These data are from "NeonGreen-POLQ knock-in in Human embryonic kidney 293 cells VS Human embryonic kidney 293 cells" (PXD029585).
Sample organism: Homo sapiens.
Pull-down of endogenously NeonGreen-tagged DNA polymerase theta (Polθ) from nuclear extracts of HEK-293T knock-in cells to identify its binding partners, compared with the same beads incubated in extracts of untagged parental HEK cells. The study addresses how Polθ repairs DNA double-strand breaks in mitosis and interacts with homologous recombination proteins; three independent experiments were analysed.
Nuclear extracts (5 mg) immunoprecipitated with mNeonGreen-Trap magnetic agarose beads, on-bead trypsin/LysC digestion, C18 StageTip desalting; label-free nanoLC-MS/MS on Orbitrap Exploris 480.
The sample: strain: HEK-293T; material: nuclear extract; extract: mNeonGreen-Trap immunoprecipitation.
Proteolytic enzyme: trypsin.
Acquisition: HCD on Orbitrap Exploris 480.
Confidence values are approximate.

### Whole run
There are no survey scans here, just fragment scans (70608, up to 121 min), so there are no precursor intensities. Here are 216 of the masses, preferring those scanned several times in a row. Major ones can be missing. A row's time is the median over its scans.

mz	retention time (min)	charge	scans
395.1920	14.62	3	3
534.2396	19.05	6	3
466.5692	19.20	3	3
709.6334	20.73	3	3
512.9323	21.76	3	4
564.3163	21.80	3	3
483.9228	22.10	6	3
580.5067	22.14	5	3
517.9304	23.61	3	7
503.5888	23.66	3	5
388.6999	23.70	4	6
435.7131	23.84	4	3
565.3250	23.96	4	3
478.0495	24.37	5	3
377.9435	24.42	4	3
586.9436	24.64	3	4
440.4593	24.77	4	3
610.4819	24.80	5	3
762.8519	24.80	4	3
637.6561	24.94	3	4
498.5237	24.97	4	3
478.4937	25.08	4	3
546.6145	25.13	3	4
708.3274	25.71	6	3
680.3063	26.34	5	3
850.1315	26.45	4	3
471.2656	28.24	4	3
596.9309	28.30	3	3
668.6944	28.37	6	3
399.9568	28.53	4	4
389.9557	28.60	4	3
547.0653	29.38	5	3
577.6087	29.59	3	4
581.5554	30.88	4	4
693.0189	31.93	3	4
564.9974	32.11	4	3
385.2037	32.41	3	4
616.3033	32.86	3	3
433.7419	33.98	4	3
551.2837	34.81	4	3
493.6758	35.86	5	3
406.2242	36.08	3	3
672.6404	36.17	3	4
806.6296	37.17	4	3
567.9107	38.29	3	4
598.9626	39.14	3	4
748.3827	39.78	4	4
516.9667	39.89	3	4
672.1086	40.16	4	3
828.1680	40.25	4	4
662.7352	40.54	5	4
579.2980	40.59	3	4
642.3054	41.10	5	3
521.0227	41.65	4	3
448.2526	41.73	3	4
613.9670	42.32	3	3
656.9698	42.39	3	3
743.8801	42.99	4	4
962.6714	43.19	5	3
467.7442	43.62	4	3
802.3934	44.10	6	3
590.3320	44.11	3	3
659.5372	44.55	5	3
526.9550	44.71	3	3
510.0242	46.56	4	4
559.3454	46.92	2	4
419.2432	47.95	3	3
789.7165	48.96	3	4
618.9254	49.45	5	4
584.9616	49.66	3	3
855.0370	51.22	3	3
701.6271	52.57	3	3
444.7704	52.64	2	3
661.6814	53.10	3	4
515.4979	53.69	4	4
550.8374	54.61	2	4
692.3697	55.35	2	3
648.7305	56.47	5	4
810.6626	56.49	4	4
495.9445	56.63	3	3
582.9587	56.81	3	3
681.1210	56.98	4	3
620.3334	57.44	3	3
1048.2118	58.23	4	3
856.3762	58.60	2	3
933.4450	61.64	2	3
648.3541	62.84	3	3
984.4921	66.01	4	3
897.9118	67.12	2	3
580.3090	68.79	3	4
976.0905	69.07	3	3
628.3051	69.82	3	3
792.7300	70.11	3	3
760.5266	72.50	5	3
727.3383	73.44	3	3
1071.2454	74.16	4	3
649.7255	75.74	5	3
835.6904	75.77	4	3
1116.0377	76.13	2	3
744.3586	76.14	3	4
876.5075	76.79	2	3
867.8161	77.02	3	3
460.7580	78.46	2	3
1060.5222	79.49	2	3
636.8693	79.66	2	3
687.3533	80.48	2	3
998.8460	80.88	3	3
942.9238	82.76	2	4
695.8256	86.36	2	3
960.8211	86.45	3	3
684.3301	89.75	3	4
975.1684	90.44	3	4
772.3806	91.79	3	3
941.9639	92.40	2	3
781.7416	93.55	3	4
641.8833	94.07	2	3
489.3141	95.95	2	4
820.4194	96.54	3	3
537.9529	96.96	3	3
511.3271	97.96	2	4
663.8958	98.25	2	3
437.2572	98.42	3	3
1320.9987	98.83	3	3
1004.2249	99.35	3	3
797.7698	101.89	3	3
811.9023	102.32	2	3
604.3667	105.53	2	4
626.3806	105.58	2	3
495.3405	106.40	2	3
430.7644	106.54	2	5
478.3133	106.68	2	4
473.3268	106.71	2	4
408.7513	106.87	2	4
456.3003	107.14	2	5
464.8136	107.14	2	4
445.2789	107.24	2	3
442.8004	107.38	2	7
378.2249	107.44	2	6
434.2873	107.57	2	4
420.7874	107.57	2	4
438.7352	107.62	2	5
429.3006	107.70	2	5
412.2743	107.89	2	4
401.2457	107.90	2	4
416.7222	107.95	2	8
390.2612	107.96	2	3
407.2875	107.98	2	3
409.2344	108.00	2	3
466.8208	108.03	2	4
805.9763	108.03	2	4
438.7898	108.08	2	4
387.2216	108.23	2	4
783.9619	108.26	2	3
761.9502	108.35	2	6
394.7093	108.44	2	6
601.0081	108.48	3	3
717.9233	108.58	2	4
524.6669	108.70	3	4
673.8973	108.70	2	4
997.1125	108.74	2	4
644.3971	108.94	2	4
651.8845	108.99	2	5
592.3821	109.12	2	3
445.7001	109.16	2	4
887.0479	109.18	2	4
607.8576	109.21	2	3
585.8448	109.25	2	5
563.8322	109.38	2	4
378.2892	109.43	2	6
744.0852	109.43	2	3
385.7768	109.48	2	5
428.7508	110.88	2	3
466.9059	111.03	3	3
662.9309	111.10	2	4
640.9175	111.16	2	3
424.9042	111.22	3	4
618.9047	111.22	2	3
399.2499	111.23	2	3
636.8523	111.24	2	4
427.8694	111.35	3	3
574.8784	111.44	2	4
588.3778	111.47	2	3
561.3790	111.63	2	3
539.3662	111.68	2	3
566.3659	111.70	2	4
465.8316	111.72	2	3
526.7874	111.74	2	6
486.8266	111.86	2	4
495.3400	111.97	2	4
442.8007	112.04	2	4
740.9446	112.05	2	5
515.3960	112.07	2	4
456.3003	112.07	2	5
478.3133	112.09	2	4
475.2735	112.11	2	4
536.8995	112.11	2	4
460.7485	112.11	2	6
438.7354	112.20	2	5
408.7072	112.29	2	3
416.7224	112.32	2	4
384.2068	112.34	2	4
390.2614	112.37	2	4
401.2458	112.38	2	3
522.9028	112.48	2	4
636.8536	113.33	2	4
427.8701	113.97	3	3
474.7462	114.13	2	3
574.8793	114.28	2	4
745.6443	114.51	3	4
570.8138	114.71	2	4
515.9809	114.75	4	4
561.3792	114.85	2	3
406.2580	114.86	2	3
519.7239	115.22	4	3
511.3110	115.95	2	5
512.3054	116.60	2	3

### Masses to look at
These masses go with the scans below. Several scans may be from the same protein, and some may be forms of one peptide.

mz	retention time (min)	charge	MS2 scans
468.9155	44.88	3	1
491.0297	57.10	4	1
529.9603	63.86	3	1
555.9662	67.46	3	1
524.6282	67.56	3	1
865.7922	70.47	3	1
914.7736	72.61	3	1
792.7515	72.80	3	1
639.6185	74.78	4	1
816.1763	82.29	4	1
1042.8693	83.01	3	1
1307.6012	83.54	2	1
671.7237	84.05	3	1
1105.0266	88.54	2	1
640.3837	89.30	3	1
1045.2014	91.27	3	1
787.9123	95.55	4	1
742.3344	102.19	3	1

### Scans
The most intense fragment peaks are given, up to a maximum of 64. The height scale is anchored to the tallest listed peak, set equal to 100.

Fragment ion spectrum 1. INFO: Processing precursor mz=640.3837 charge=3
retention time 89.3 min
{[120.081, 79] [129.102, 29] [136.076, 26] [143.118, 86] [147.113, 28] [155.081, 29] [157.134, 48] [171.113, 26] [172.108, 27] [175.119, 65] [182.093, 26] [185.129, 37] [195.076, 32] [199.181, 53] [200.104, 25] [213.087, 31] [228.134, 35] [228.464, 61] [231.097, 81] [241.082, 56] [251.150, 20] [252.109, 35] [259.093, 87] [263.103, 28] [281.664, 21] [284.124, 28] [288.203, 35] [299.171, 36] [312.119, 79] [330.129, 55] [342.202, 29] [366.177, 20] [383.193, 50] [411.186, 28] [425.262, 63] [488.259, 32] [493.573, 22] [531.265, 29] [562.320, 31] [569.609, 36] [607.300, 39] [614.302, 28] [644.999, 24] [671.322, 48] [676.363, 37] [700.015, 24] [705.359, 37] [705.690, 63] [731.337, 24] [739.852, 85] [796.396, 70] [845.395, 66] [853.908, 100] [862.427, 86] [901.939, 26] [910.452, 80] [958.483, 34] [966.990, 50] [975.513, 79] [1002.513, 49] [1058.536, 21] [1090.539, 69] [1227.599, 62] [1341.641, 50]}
Putative peptide: FDILVTTPNRLIYLLK (0.60)
From: Probable ATP-dependent RNA helicase DDX52 (DDX52, Q9Y2R4), if the peptide is right
Interpreted peaks:
imm. F 120.08
y1-H2O 129.10
imm. Y 136.08
y1 147.11
b2 263.10

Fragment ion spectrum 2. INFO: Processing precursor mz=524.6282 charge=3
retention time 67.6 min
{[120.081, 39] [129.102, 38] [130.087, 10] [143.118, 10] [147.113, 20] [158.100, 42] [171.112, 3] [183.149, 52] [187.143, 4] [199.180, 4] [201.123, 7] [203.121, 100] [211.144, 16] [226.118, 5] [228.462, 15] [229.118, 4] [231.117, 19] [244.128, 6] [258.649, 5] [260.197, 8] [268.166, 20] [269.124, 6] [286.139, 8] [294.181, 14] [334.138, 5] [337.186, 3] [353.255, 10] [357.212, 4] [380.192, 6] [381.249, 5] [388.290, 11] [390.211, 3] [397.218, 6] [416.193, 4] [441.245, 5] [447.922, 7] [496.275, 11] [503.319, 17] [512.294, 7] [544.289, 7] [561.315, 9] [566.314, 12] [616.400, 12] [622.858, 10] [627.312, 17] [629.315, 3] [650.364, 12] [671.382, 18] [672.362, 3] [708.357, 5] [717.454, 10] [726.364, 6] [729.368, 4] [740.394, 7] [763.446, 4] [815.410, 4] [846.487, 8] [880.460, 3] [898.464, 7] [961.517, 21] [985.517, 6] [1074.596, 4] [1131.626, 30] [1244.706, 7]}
Putative peptide: MVPLGIDETIDKLK (0.99)
From: Bromodomain-containing protein 1 (BRD1, O95696)
Interpreted peaks:
y1-H2O 129.10
y1-NH3 130.09
internal-LG-CO 143.12
y1 147.11
internal-LG 171.11
internal-PL-CO 183.15
internal-ID-CO 201.12
a2 203.12
internal-PL 211.14
internal-ID 229.12
b2 231.12
internal-DK 244.13
y2 260.20
internal-PLG 268.17
internal-GID 286.14
internal-IDK 357.21
internal-PLGI 381.25
y3 388.29
b4 441.25
y12^3 447.92
internal-PLGID 496.28
y4 503.32
y10^2 566.31
y5 616.40
y11^2 622.86
y12^2 671.38
y6 717.45
y7 846.49
y8 961.52
y9 1074.60
y10 1131.63
y11 1244.71
Further peaks fit a co-eluting peptide: KPGNFQGTLDAFFK [z=3] - y2 294.18, b4 397.22, b5 544.29, y5 627.31, b7 729.37, y6 740.39, y8 898.46

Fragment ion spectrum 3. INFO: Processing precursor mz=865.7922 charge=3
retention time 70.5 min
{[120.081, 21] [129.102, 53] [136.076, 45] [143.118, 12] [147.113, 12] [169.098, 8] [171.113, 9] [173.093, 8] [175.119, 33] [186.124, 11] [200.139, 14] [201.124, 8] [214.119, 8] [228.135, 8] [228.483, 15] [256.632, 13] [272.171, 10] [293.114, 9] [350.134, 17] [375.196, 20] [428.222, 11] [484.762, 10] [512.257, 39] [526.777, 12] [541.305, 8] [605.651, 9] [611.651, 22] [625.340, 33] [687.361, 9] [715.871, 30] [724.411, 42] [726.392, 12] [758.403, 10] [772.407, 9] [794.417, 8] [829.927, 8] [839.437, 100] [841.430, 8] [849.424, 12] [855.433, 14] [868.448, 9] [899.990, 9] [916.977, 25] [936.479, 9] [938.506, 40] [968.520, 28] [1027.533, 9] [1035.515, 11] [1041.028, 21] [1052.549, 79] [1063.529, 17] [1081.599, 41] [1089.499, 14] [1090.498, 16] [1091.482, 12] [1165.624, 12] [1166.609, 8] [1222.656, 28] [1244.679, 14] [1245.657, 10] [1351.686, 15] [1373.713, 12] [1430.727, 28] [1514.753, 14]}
Putative peptide: AKELFHELIYEGINVDVIHAER (0.98)
From: Probable ATP-dependent RNA helicase DDX52 (DDX52, Q9Y2R4)
Interpreted peaks:
imm. F 120.08
imm. Y 136.08
internal-GI-CO 143.12
internal-GI 171.11
y1 175.12
internal-NV-CO 186.12
b2 200.14
internal-NV 214.12
internal-IN 228.14
y4^2 256.63
internal-YE 293.11
internal-YEG 350.13
y3 375.20
b7^2 428.22
b8^2 484.76
y4 512.26
y9^2 526.78
b9^2 541.31
y5 625.34
b11^2 687.36
b12^2 715.87
y6 724.41
b6 726.39
b13^2 772.41
y7 839.44
b7 855.43
b16^2 936.48
y8 938.51
b8 968.52
y9-NH3 1035.52
y9 1052.55
b9 1081.60
y10 1165.62
y11 1222.66
b10 1244.68
y12 1351.69
b11 1373.71
b12 1430.73
y13 1514.75

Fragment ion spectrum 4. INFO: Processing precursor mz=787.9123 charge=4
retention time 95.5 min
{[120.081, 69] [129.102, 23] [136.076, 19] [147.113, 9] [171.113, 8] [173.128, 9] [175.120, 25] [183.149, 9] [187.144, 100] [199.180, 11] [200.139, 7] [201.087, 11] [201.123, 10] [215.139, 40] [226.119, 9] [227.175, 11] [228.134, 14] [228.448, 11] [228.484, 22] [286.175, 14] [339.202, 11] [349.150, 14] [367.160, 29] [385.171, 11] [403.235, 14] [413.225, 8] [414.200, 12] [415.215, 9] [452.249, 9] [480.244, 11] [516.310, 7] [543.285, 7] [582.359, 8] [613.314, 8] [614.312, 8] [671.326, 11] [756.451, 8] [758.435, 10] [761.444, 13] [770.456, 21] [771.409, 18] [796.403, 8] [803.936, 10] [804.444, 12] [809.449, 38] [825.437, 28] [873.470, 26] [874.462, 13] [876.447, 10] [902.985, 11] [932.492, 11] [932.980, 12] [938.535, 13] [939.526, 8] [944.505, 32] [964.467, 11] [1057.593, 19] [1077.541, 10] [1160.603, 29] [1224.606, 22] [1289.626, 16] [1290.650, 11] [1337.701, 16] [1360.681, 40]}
Putative peptide: LLQNILDAGFQMPTPIQMQAIPVM(ox)LHGR (0.70); or LLQNILDAGFQMPTPIQM(ox)QAIPVMLHGR (0.20)
From: Probable ATP-dependent RNA helicase DDX52 (DDX52, Q9Y2R4)
Interpreted peaks for the first candidate:
imm. F 120.08
y1 175.12
a2 199.18
b2 227.18
y7^2 413.23
b4-NH3 452.25
b5 582.36
y7-CH4SO 761.44
y14^2 803.94
y14^2 isotope 804.44
y7 825.44
y16^2 902.99
b9 938.54

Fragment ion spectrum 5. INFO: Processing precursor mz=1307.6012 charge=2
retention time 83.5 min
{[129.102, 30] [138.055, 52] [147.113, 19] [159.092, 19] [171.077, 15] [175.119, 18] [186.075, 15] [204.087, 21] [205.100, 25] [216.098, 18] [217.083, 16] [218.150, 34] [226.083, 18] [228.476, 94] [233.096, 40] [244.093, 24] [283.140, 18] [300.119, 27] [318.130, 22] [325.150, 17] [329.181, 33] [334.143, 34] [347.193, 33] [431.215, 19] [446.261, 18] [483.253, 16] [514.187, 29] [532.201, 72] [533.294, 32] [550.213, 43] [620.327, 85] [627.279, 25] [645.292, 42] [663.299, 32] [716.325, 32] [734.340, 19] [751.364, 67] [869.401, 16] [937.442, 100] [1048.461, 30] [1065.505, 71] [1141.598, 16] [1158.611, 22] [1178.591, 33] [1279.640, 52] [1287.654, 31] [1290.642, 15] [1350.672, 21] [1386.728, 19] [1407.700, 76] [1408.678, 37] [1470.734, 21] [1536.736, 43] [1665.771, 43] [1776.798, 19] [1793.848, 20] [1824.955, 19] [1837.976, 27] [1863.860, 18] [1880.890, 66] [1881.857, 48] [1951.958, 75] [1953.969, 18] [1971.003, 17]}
Putative peptide: TMTSEIASQEEGATIQWMSSVEAK (0.99)
From: Probable ATP-dependent RNA helicase DDX52 (DDX52, Q9Y2R4)
Interpreted peaks:
y1-H2O 129.10
y1 147.11
imm. W 159.09
a2 205.10
internal-SQ 216.10
internal-SE 217.08
y2 218.15
b2 233.10
internal-WM 318.13
y3-H2O 329.18
b3 334.14
y3 347.19
internal-TSEI 431.22
y4 446.26
b5-H2O 532.20
y5 533.29
b5 550.21
y6 620.33
b6-H2O 645.29
b6 663.30
b7-H2O 716.33
b7 734.34
y7 751.36
y8 937.44
y9 1065.51
y10 1178.59
y11 1279.64
y12 1350.67
y13 1407.70
y14 1536.74
y15 1665.77
y16-NH3 1776.80
y16 1793.85
b17 1863.86
y17 1880.89

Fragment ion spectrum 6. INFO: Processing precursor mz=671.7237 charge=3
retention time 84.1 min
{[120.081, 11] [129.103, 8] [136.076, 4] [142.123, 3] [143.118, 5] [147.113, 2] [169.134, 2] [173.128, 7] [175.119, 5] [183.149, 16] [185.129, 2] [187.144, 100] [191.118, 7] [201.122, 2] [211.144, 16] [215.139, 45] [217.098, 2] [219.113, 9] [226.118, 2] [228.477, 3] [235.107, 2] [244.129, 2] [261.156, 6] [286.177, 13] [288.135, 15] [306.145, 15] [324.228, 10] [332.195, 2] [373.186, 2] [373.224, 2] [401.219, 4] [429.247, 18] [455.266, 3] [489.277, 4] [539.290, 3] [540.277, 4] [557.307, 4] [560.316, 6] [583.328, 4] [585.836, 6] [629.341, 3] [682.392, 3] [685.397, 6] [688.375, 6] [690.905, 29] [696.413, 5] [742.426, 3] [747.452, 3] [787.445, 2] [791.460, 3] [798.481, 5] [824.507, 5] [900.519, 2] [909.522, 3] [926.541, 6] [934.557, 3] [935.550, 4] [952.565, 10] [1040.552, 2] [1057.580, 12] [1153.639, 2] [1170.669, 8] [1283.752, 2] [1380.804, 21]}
Putative peptide: TLAFSIPILMQLKQPANK (0.99)
From: Probable ATP-dependent RNA helicase DDX52 (DDX52, Q9Y2R4)
Interpreted peaks:
imm. F 120.08
y1-H2O 129.10
y1 147.11
internal-SI-CO 173.13
internal-IP-CO 183.15
internal-LA 185.13
a2 187.14
internal-AF-CO 191.12
internal-SI 201.12
internal-IP 211.14
b2 215.14
internal-FS-H2O 217.10
internal-AF 219.11
internal-QP 226.12
internal-FS 235.11
y2-NH3 244.13
y2 261.16
b3 286.18
internal-AFS-H2O 288.14
internal-AFS 306.15
internal-IPI 324.23
y3 332.20
y4 429.25
y8-NH3^2 455.27
y5-NH3 540.28
y5 557.31
internal-PILMQ 583.33
y10^2 585.84
y12-NH3^2 682.39
y6 685.40
y12^2 690.91
internal-PILMQL 696.41
y13^2 747.45
y7 798.48
y8-NH3 909.52
y8 926.54
y9-NH3 1040.55
y9 1057.58
y10-NH3 1153.64
y10 1170.67
y11 1283.75
y12 1380.80

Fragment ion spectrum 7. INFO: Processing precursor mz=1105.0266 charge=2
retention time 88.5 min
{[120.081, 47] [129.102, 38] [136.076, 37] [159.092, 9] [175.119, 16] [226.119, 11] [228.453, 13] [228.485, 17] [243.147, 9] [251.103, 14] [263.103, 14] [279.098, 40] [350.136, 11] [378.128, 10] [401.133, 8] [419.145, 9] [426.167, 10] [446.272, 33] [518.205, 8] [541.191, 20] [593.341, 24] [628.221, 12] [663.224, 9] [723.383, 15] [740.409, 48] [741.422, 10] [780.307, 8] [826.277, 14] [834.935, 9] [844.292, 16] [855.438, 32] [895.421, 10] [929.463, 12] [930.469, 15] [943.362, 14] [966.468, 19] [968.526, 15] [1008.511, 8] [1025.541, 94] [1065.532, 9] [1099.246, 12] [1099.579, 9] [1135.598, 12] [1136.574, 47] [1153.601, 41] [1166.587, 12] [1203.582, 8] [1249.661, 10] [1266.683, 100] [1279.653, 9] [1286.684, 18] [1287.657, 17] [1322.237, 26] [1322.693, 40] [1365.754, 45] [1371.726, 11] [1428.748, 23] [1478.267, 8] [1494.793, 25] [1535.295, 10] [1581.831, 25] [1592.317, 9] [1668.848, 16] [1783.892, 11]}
Putative peptide: YDFDSSEVLQGLDFFGNKK (0.99)
From: Probable ATP-dependent RNA helicase DDX52 (DDX52, Q9Y2R4)
Interpreted peaks:
imm. F 120.08
y1-H2O 129.10
imm. Y 136.08
internal-NK 243.15
a2 251.10
internal-DF 263.10
b2 279.10
internal-FDS 350.14
internal-DFD 378.13
b3 426.17
y4 446.27
b4 541.19
y5 593.34
b5 628.22
y6-NH3 723.38
y6 740.41
y15^2 834.94
b7 844.29
y7 855.44
b8 943.36
y8 968.53
y9-NH3 1008.51
y9 1025.54
y10-H2O 1135.60
y10-NH3 1136.57
y10 1153.60
y11-NH3 1249.66
y11 1266.68
y12 1365.75
y13 1494.79
y14 1581.83
y15 1668.85
y16 1783.89

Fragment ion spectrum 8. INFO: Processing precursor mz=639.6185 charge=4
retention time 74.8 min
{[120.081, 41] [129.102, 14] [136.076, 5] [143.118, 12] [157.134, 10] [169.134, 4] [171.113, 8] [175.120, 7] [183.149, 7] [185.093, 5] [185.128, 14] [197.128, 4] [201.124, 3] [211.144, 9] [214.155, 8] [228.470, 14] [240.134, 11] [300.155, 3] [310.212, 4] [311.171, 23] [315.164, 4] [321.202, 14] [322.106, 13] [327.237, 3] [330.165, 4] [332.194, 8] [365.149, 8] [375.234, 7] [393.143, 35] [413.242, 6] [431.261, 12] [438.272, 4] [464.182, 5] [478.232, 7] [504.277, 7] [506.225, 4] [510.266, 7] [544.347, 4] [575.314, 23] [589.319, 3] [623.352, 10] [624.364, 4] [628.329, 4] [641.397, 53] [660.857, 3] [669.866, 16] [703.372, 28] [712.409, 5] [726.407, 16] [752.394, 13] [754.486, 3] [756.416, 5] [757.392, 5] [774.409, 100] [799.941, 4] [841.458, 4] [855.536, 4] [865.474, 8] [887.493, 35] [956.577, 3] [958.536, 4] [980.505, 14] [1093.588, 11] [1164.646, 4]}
Putative peptide: none found

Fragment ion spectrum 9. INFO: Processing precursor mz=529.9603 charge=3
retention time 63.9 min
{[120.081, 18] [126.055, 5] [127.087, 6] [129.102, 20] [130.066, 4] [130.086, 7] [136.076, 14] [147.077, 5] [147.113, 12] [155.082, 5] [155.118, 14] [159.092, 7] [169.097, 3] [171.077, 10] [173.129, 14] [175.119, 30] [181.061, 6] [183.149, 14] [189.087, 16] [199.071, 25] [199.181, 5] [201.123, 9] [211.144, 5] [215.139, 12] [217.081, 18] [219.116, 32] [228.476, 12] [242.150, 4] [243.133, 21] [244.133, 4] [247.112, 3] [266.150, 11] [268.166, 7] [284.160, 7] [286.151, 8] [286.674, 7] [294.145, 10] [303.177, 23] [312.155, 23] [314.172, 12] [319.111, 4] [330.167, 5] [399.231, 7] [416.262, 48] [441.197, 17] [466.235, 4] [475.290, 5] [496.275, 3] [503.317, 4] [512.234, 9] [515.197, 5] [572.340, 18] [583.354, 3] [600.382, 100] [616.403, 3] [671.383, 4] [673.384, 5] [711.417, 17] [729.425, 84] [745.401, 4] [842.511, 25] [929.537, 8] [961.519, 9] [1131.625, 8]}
Relative to scan 2, this peptide measures about 16.00 Da heavier. Recurring here: that scan's y1, y4, y5, y8, y10 and y12^2. Moved by the same mass: that scan's b2 to 247.11.
Putative peptide: M(ox)VPLGIDETIDKLK (0.90)
From: Bromodomain-containing protein 1 (BRD1, O95696)
Interpreted peaks:
y1-H2O 129.10
y1-NH3 130.09
y1 147.11
a2 219.12
b2 247.11
y4 503.32
y5 616.40
y12^2 671.38
y8 961.52
y10 1131.63
Further peaks fit a co-eluting peptide: ESLEALLQR [z=2] - y1 175.12, b2 217.08, y2 303.18, b3 330.17, y3 416.26, y5 600.38, y6 729.43, y7 842.51, y8 929.54

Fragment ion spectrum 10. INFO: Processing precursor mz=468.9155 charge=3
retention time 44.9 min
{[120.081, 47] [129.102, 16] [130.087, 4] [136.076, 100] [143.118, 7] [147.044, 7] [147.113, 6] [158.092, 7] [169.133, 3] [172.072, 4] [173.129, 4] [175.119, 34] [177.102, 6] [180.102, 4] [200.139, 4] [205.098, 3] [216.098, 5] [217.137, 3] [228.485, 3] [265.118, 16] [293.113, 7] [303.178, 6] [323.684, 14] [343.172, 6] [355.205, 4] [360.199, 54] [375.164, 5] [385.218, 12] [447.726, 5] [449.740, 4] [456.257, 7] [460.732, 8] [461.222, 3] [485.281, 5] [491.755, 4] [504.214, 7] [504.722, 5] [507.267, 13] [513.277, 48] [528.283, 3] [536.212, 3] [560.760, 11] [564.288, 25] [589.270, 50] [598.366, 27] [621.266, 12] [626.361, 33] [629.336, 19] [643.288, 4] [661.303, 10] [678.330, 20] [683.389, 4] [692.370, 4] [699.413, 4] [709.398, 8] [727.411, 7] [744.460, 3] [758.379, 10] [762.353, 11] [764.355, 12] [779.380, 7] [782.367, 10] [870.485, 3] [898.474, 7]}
Putative peptide: RLDAGLTNGFGGAR (0.99)
From: Bromodomain-containing protein 1 (BRD1, O95696)
Interpreted peaks:
imm. F 120.08
y1-NH3 158.09
internal-NG 172.07
y1 175.12
internal-GF-CO 177.10
internal-GF 205.10
internal-TN 216.10
y3 303.18
y4-NH3 343.17
b7-H2O^2 355.21
y4 360.20
b3 385.22
b9^2 449.74
b4 456.26
a5 485.28
y5 507.27
b5 513.28
y6 564.29
a6 598.37
b6 626.36
y7-NH3 661.30
y7 678.33
a7 699.41
b7-H2O 709.40
b7 727.41
y8-NH3 762.35
y8 779.38
b9 898.47

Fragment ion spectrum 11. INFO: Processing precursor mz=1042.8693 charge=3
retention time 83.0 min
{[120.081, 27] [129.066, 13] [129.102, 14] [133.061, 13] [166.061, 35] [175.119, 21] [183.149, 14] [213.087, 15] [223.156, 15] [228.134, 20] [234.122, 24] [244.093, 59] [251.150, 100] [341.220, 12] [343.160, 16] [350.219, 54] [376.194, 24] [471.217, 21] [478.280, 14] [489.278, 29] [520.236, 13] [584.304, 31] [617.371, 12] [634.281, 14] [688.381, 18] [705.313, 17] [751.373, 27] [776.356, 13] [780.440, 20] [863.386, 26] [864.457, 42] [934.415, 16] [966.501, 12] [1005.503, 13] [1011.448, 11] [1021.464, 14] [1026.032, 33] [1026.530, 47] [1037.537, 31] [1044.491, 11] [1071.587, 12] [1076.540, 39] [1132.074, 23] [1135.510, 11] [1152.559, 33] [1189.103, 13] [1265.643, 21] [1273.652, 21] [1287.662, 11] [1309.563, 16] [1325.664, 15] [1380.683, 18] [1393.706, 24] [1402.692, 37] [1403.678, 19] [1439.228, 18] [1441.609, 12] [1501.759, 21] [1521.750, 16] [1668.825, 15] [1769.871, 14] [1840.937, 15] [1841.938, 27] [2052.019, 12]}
Putative peptide: IHVQGTDLPDPIATFQQLDQEYKINSR (0.99)
From: Probable ATP-dependent RNA helicase DDX52 (DDX52, Q9Y2R4)
Interpreted peaks:
imm. F 120.08
y1 175.12
internal-PD 213.09
a2 223.16
internal-VQ 228.13
internal-DQ 244.09
b2 251.15
b3 350.22
y3 376.19
b4 478.28
y4 489.28
y5 617.37
b7 751.37
y6 780.44
b8 864.46
y17^2 1026.03
y17^2 isotope 1026.53
y8 1037.54
b10 1076.54
y19^2 1132.07
y9 1152.56
y10 1265.64
y22-H2O^2 1287.66
y24-NH3^2 1380.68
y11 1393.71
y12 1521.75
y13 1668.83
y14 1769.87
y15 1840.94
y15 isotope 1841.94

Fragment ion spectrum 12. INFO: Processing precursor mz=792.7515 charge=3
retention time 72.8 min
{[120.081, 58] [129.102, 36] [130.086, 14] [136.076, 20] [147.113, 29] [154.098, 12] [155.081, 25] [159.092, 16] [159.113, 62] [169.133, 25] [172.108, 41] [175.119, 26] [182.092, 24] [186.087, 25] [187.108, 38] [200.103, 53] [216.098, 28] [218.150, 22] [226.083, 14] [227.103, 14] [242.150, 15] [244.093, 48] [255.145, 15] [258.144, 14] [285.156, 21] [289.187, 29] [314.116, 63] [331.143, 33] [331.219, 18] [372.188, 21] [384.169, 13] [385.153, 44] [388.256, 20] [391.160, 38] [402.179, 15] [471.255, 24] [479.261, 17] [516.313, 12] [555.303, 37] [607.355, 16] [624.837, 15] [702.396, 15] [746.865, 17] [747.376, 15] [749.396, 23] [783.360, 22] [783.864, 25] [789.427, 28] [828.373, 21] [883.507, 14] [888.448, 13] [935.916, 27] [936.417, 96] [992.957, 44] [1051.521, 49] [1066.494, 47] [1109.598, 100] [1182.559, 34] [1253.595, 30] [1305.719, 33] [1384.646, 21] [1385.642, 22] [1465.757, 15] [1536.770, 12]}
Putative peptide: SVANVIQQAGCPVPEYIKGFQK (0.99)
From: Probable ATP-dependent RNA helicase DDX52 (DDX52, Q9Y2R4)
Interpreted peaks:
imm. F 120.08
y1-H2O 129.10
y1-NH3 130.09
imm. Y 136.08
y1 147.11
a2 159.11
b2 187.11
b3 258.14
internal-VAN 285.16
b4 372.19
b5 471.26
y4 479.26
y9^2 555.30
y5 607.36
y7 883.51
y16-NH3^2 888.45
y9 1109.60
y11 1305.72
y13 1465.76

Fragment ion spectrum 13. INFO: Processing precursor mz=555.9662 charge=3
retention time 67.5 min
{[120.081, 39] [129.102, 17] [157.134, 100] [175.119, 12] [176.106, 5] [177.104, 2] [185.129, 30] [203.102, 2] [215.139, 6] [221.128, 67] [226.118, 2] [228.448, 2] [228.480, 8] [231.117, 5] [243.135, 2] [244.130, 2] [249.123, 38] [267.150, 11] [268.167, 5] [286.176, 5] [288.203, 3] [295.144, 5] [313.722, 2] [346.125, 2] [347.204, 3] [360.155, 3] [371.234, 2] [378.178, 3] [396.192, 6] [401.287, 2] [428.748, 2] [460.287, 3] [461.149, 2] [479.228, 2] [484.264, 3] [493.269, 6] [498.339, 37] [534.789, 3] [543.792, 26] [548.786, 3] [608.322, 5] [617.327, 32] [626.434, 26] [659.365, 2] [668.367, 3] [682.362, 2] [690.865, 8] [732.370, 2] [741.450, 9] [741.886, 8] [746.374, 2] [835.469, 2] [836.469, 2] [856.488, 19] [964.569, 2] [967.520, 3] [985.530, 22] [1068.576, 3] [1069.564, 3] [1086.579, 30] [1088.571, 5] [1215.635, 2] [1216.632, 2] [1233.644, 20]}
Putative peptide: AITFFTEDDKPLLR (0.99)
From: Probable ATP-dependent RNA helicase DDX52 (DDX52, Q9Y2R4)
Interpreted peaks:
imm. F 120.08
a2 157.13
y1 175.12
b2 185.13
internal-IT 215.14
internal-TF-CO 221.13
internal-DK 244.13
internal-TF 249.12
internal-FF-CO 267.15
b3-H2O 268.17
b3 286.18
y2 288.20
internal-FF 295.14
y5^2 313.72
internal-TED 346.13
y6^2 371.23
internal-TFF 396.19
y3 401.29
y7^2 428.75
internal-TEDD 461.15
y8-H2O^2 484.26
y8^2 493.27
y4 498.34
y9-H2O^2 534.79
y9^2 543.79
y10-H2O^2 608.32
y10^2 617.33
y5 626.43
y11^2 690.87
y7 856.49
y8-H2O 967.52
y8 985.53
y9-H2O 1068.58
y9 1086.58
y10-H2O 1215.64
y10-H2O isotope 1216.63
y10 1233.64

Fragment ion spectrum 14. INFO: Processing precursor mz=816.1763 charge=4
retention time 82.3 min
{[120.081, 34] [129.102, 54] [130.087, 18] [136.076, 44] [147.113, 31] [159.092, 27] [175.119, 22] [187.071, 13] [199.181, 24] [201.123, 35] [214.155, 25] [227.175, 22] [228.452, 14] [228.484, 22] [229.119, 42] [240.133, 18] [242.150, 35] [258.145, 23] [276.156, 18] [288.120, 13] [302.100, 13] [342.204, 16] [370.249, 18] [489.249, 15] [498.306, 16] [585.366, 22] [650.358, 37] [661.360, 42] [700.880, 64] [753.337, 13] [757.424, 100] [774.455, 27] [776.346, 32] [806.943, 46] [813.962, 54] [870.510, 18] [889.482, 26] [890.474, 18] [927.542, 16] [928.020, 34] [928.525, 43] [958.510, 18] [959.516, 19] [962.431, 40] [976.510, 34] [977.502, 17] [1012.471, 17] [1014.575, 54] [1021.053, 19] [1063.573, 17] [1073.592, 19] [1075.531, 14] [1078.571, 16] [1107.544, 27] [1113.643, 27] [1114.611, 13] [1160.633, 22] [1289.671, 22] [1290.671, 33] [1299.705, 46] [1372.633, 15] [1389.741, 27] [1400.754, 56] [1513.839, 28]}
Putative peptide: KQIQYLDSMNGEDLLLTGEVSWRPLVEK (0.99)
From: Ubiquinol-cytochrome c reductase complex assembly factor 1 (UQCC1, Q9NVA1)
Interpreted peaks:
b2-H2O^2 120.08
y1-H2O 129.10
y1-NH3 130.09
imm. Y 136.08
y1 147.11
imm. W 159.09
internal-GE 187.07
internal-LL-CO 199.18
internal-LD-CO 201.12
internal-QI-CO 214.16
internal-LL 227.18
internal-LD 229.12
b2-NH3 240.13
internal-QI 242.15
y2-H2O 258.15
y2 276.16
internal-TGE 288.12
internal-GED 302.10
internal-DLL 342.20
b3 370.25
b4 498.31
y5 585.37
y11^2 650.36
y12^2 700.88
b13-NH3^2 753.34
y13^2 757.42
b6 774.46
y14^2 813.96
y15^2 870.51
b7 889.48
y7 927.54
y16^2 928.02
y16^2 isotope 928.53
b8-H2O 958.51
b8-H2O isotope 959.52
b8 976.51
y8 1014.58
y18^2 1021.05
b9 1107.54
y9 1113.64
y11 1299.71
y12 1400.75
y13 1513.84

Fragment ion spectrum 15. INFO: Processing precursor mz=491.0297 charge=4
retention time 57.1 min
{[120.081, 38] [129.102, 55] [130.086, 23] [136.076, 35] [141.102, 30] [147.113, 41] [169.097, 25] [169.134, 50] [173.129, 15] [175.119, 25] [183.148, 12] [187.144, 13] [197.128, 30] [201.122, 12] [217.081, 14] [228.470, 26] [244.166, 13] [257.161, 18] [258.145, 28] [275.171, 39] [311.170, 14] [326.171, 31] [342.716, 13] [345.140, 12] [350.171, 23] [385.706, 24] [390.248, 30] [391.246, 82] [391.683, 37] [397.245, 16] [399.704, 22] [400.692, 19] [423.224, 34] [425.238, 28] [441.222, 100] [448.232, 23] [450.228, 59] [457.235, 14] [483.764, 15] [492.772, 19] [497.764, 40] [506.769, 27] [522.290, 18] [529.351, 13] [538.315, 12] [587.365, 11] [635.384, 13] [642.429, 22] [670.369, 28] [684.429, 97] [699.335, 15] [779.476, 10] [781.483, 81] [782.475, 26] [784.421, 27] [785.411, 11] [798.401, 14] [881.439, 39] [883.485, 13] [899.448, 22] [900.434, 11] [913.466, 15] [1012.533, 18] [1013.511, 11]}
Putative peptide: VPGHHNGVTIPAPPLDVLK (0.99)
From: Bromodomain-containing protein 1 (BRD1, O95696)
Interpreted peaks:
y1-H2O 129.10
y1-NH3 130.09
internal-PA-CO 141.10
y1 147.11
internal-PA 169.10
a2 169.13
internal-VT-CO 173.13
b2 197.13
internal-VT 201.12
internal-GVT 258.15
internal-PLD 326.17
y6^2 342.72
b7^2 350.17
y7^2 391.25
b8^2 399.70
internal-PPLD 423.22
internal-PLDV 425.24
b9-H2O^2 441.22
b9^2 450.23
b10-H2O^2 497.76
b10^2 506.77
internal-PPLDV 522.29
y6 684.43
b7 699.34
y7 781.48
b8 798.40
b9-H2O 881.44
b9 899.45
b10 1012.53

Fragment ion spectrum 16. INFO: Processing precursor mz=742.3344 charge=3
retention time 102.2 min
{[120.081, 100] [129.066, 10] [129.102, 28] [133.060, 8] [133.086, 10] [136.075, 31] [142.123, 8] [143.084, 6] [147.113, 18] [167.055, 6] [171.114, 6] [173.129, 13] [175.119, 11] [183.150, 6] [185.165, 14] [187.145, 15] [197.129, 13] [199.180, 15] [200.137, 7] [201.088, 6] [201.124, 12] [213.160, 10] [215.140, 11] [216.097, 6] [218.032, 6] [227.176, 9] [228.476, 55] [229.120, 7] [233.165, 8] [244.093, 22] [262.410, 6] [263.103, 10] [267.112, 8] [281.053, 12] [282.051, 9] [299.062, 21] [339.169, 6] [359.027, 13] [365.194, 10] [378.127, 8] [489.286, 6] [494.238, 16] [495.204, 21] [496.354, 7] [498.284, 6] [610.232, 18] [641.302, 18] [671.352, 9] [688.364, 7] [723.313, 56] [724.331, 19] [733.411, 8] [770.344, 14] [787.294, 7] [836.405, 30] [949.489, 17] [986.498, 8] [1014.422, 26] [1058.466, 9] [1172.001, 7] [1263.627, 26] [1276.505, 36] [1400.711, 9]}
Putative peptide: NLHEFEEDFDLIIDNCMK (0.99)
From: Bromodomain-containing protein 1 (BRD1, O95696)
Interpreted peaks:
imm. F 120.08
y1-H2O 129.10
y1 147.11
internal-LI-CO 199.18
a2 200.14
internal-DL-CO 201.12
internal-LI 227.18
internal-DL 229.12
internal-DF 263.10
internal-HE 267.11
b3 365.19
internal-DFD 378.13
b4 494.24
y4 495.20
y5 610.23
b5 641.30
y6 723.31
b6 770.34
y7 836.41
y8 949.49
b8 1014.42
b10 1276.51

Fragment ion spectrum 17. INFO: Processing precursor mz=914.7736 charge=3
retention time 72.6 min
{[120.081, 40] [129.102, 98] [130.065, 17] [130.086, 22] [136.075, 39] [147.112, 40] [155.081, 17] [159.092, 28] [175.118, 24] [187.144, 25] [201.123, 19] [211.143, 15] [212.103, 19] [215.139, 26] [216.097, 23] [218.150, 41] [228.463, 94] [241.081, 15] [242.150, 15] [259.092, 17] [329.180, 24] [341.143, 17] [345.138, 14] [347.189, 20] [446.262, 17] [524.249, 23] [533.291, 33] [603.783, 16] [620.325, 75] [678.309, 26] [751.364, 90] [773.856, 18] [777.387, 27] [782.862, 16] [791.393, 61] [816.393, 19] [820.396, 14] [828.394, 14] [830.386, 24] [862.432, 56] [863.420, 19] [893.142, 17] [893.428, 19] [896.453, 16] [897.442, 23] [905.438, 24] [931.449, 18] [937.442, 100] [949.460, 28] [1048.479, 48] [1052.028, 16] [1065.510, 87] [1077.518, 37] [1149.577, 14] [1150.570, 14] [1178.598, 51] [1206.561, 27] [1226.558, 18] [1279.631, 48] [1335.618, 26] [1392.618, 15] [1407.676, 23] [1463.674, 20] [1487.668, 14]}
Compared with scan 5, this peptide measures about 128.11 Da heavier. Recurring here: that scan's y5, y6, y7, y8, y9, y10, y11 and y13. Moved by the same mass: that scan's b5 to 678.31 (b6 here), b6 to 791.39 (b7 here), b7 to 862.43 (b8 here).
Putative peptide: KTMTSEIASQEEGATIQWMSSVEAK (0.99)
From: Probable ATP-dependent RNA helicase DDX52 (DDX52, Q9Y2R4)
Interpreted peaks:
y1-H2O 129.10
y1-NH3 130.09
y1 147.11
imm. W 159.09
internal-TI-CO 187.14
y2-NH3 201.12
internal-TI 215.14
internal-SQ 216.10
y2 218.15
internal-EE-H2O 241.08
internal-IQ 242.15
internal-EE 259.09
y3-H2O 329.18
internal-SQE 345.14
y3 347.19
y4 446.26
y9-H2O^2 524.25
y5 533.29
b11^2 603.78
y6 620.33
b6 678.31
y7 751.36
b15-H2O^2 773.86
b15^2 782.86
b7 791.39
b16-H2O^2 830.39
b8 862.43
b9-H2O 931.45
y8 937.44
b9 949.46
y9-NH3 1048.48
y9 1065.51
b10 1077.52
y10 1178.60
b11 1206.56
y11 1279.63
b12 1335.62
b13 1392.62
y13 1407.68
b14 1463.67

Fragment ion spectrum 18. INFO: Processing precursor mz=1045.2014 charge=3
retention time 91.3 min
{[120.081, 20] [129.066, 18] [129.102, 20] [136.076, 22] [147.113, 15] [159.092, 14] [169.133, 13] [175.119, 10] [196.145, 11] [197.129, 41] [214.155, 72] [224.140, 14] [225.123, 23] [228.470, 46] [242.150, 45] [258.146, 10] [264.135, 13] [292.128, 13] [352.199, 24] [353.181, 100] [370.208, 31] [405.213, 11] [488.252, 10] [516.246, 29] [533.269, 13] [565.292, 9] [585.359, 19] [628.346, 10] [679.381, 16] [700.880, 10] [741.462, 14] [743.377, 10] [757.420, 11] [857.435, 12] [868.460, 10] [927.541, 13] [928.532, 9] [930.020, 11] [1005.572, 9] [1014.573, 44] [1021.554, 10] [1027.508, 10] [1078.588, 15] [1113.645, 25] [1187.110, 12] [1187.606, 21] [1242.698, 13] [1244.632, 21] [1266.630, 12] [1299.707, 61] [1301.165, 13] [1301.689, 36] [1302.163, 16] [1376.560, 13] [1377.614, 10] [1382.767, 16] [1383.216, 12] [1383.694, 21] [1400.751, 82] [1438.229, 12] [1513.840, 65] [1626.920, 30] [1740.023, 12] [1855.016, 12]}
Compared with scan 14, this peptide measures about 128.09 Da lighter. Recurring here: that scan's y7, y8, y9, y11, y12, y12^2, y13 and y13^2. Shifted by that mass: that scan's b3 to 242.15 (b2 here), b4 to 370.21 (b3 here).
Putative peptide: QIQYLDSMNGEDLLLTGEVSWRPLVEK (0.99)
From: Ubiquinol-cytochrome c reductase complex assembly factor 1 (UQCC1, Q9NVA1)
Interpreted peaks:
y1-H2O 129.10
imm. Y 136.08
y1 147.11
imm. W 159.09
a2 214.16
b2-H2O 224.14
b2-NH3 225.12
b2 242.15
y2-H2O 258.15
internal-QY-CO 264.14
internal-QY 292.13
b3-H2O 352.20
b3-NH3 353.18
b3 370.21
internal-IQY 405.21
b4-NH3 516.25
b4 533.27
y5 585.36
b5-H2O 628.35
y12^2 700.88
y6 741.46
b6-H2O 743.38
y13^2 757.42
y7 927.54
y8 1014.57
y9 1113.65
y21^2 1187.11
y21^2 isotope 1187.61
y10 1242.70
y22^2 1244.63
y11 1299.71
y23^2 1301.17
y12 1400.75
y25-NH3^2 1438.23
y13 1513.84
y14 1626.92
y15 1740.02
y16 1855.02

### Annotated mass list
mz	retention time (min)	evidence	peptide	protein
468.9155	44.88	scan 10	RLDAGLTNGFGGAR	BRD1
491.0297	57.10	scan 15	VPGHHNGVTIPAPPLDVLK	BRD1
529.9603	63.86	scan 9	M(ox)VPLGIDETIDKLK	BRD1
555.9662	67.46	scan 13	AITFFTEDDKPLLR	DDX52
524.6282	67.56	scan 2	MVPLGIDETIDKLK	BRD1
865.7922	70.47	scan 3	AKELFHELIYEGINVDVIHAER	DDX52
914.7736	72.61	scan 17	KTMTSEIASQEEGATIQWMSSVEAK	DDX52
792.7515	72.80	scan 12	SVANVIQQAGCPVPEYIKGFQK	DDX52
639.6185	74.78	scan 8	unlabelled	-
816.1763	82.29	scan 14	KQIQYLDSMNGEDLLLTGEVSWRPLVEK	UQCC1
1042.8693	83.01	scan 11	IHVQGTDLPDPIATFQQLDQEYKINSR	DDX52
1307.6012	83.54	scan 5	TMTSEIASQEEGATIQWMSSVEAK	DDX52
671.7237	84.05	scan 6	TLAFSIPILMQLKQPANK	DDX52
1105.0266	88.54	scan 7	YDFDSSEVLQGLDFFGNKK	DDX52
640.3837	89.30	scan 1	FDILVTTPNRLIYLLK (uncertain)	DDX52, if the peptide is right
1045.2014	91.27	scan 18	QIQYLDSMNGEDLLLTGEVSWRPLVEK	UQCC1
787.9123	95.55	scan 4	LLQNILDAGFQMPTPIQMQAIPVM(ox)LHGR (site uncertain)	DDX52
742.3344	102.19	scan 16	NLHEFEEDFDLIIDNCMK	BRD1

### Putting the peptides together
- Scans 2, 9, 10, 15 and 16: 4 peptides of Bromodomain-containing protein 1 (BRD1, O95696). These scans cover residues 623-640, 818-831, 955-973 and 1006-1019 of its 1058 residues.
- Scans 3, 4, 5, 6, 7, 11, 12, 13 and 17: 9 peptides of Probable ATP-dependent RNA helicase DDX52 (DDX52, Q9Y2R4). These scans cover residues 35-53, 91-115, 149-203, 216-233, 425-446 and 512-547 of its 599 residues. Scan 1 may belong here too.
- Scans 14 and 18: 2 peptides of Ubiquinol-cytochrome c reductase complex assembly factor 1 (UQCC1, Q9NVA1). These scans cover residues 254-281 of its 299 residues.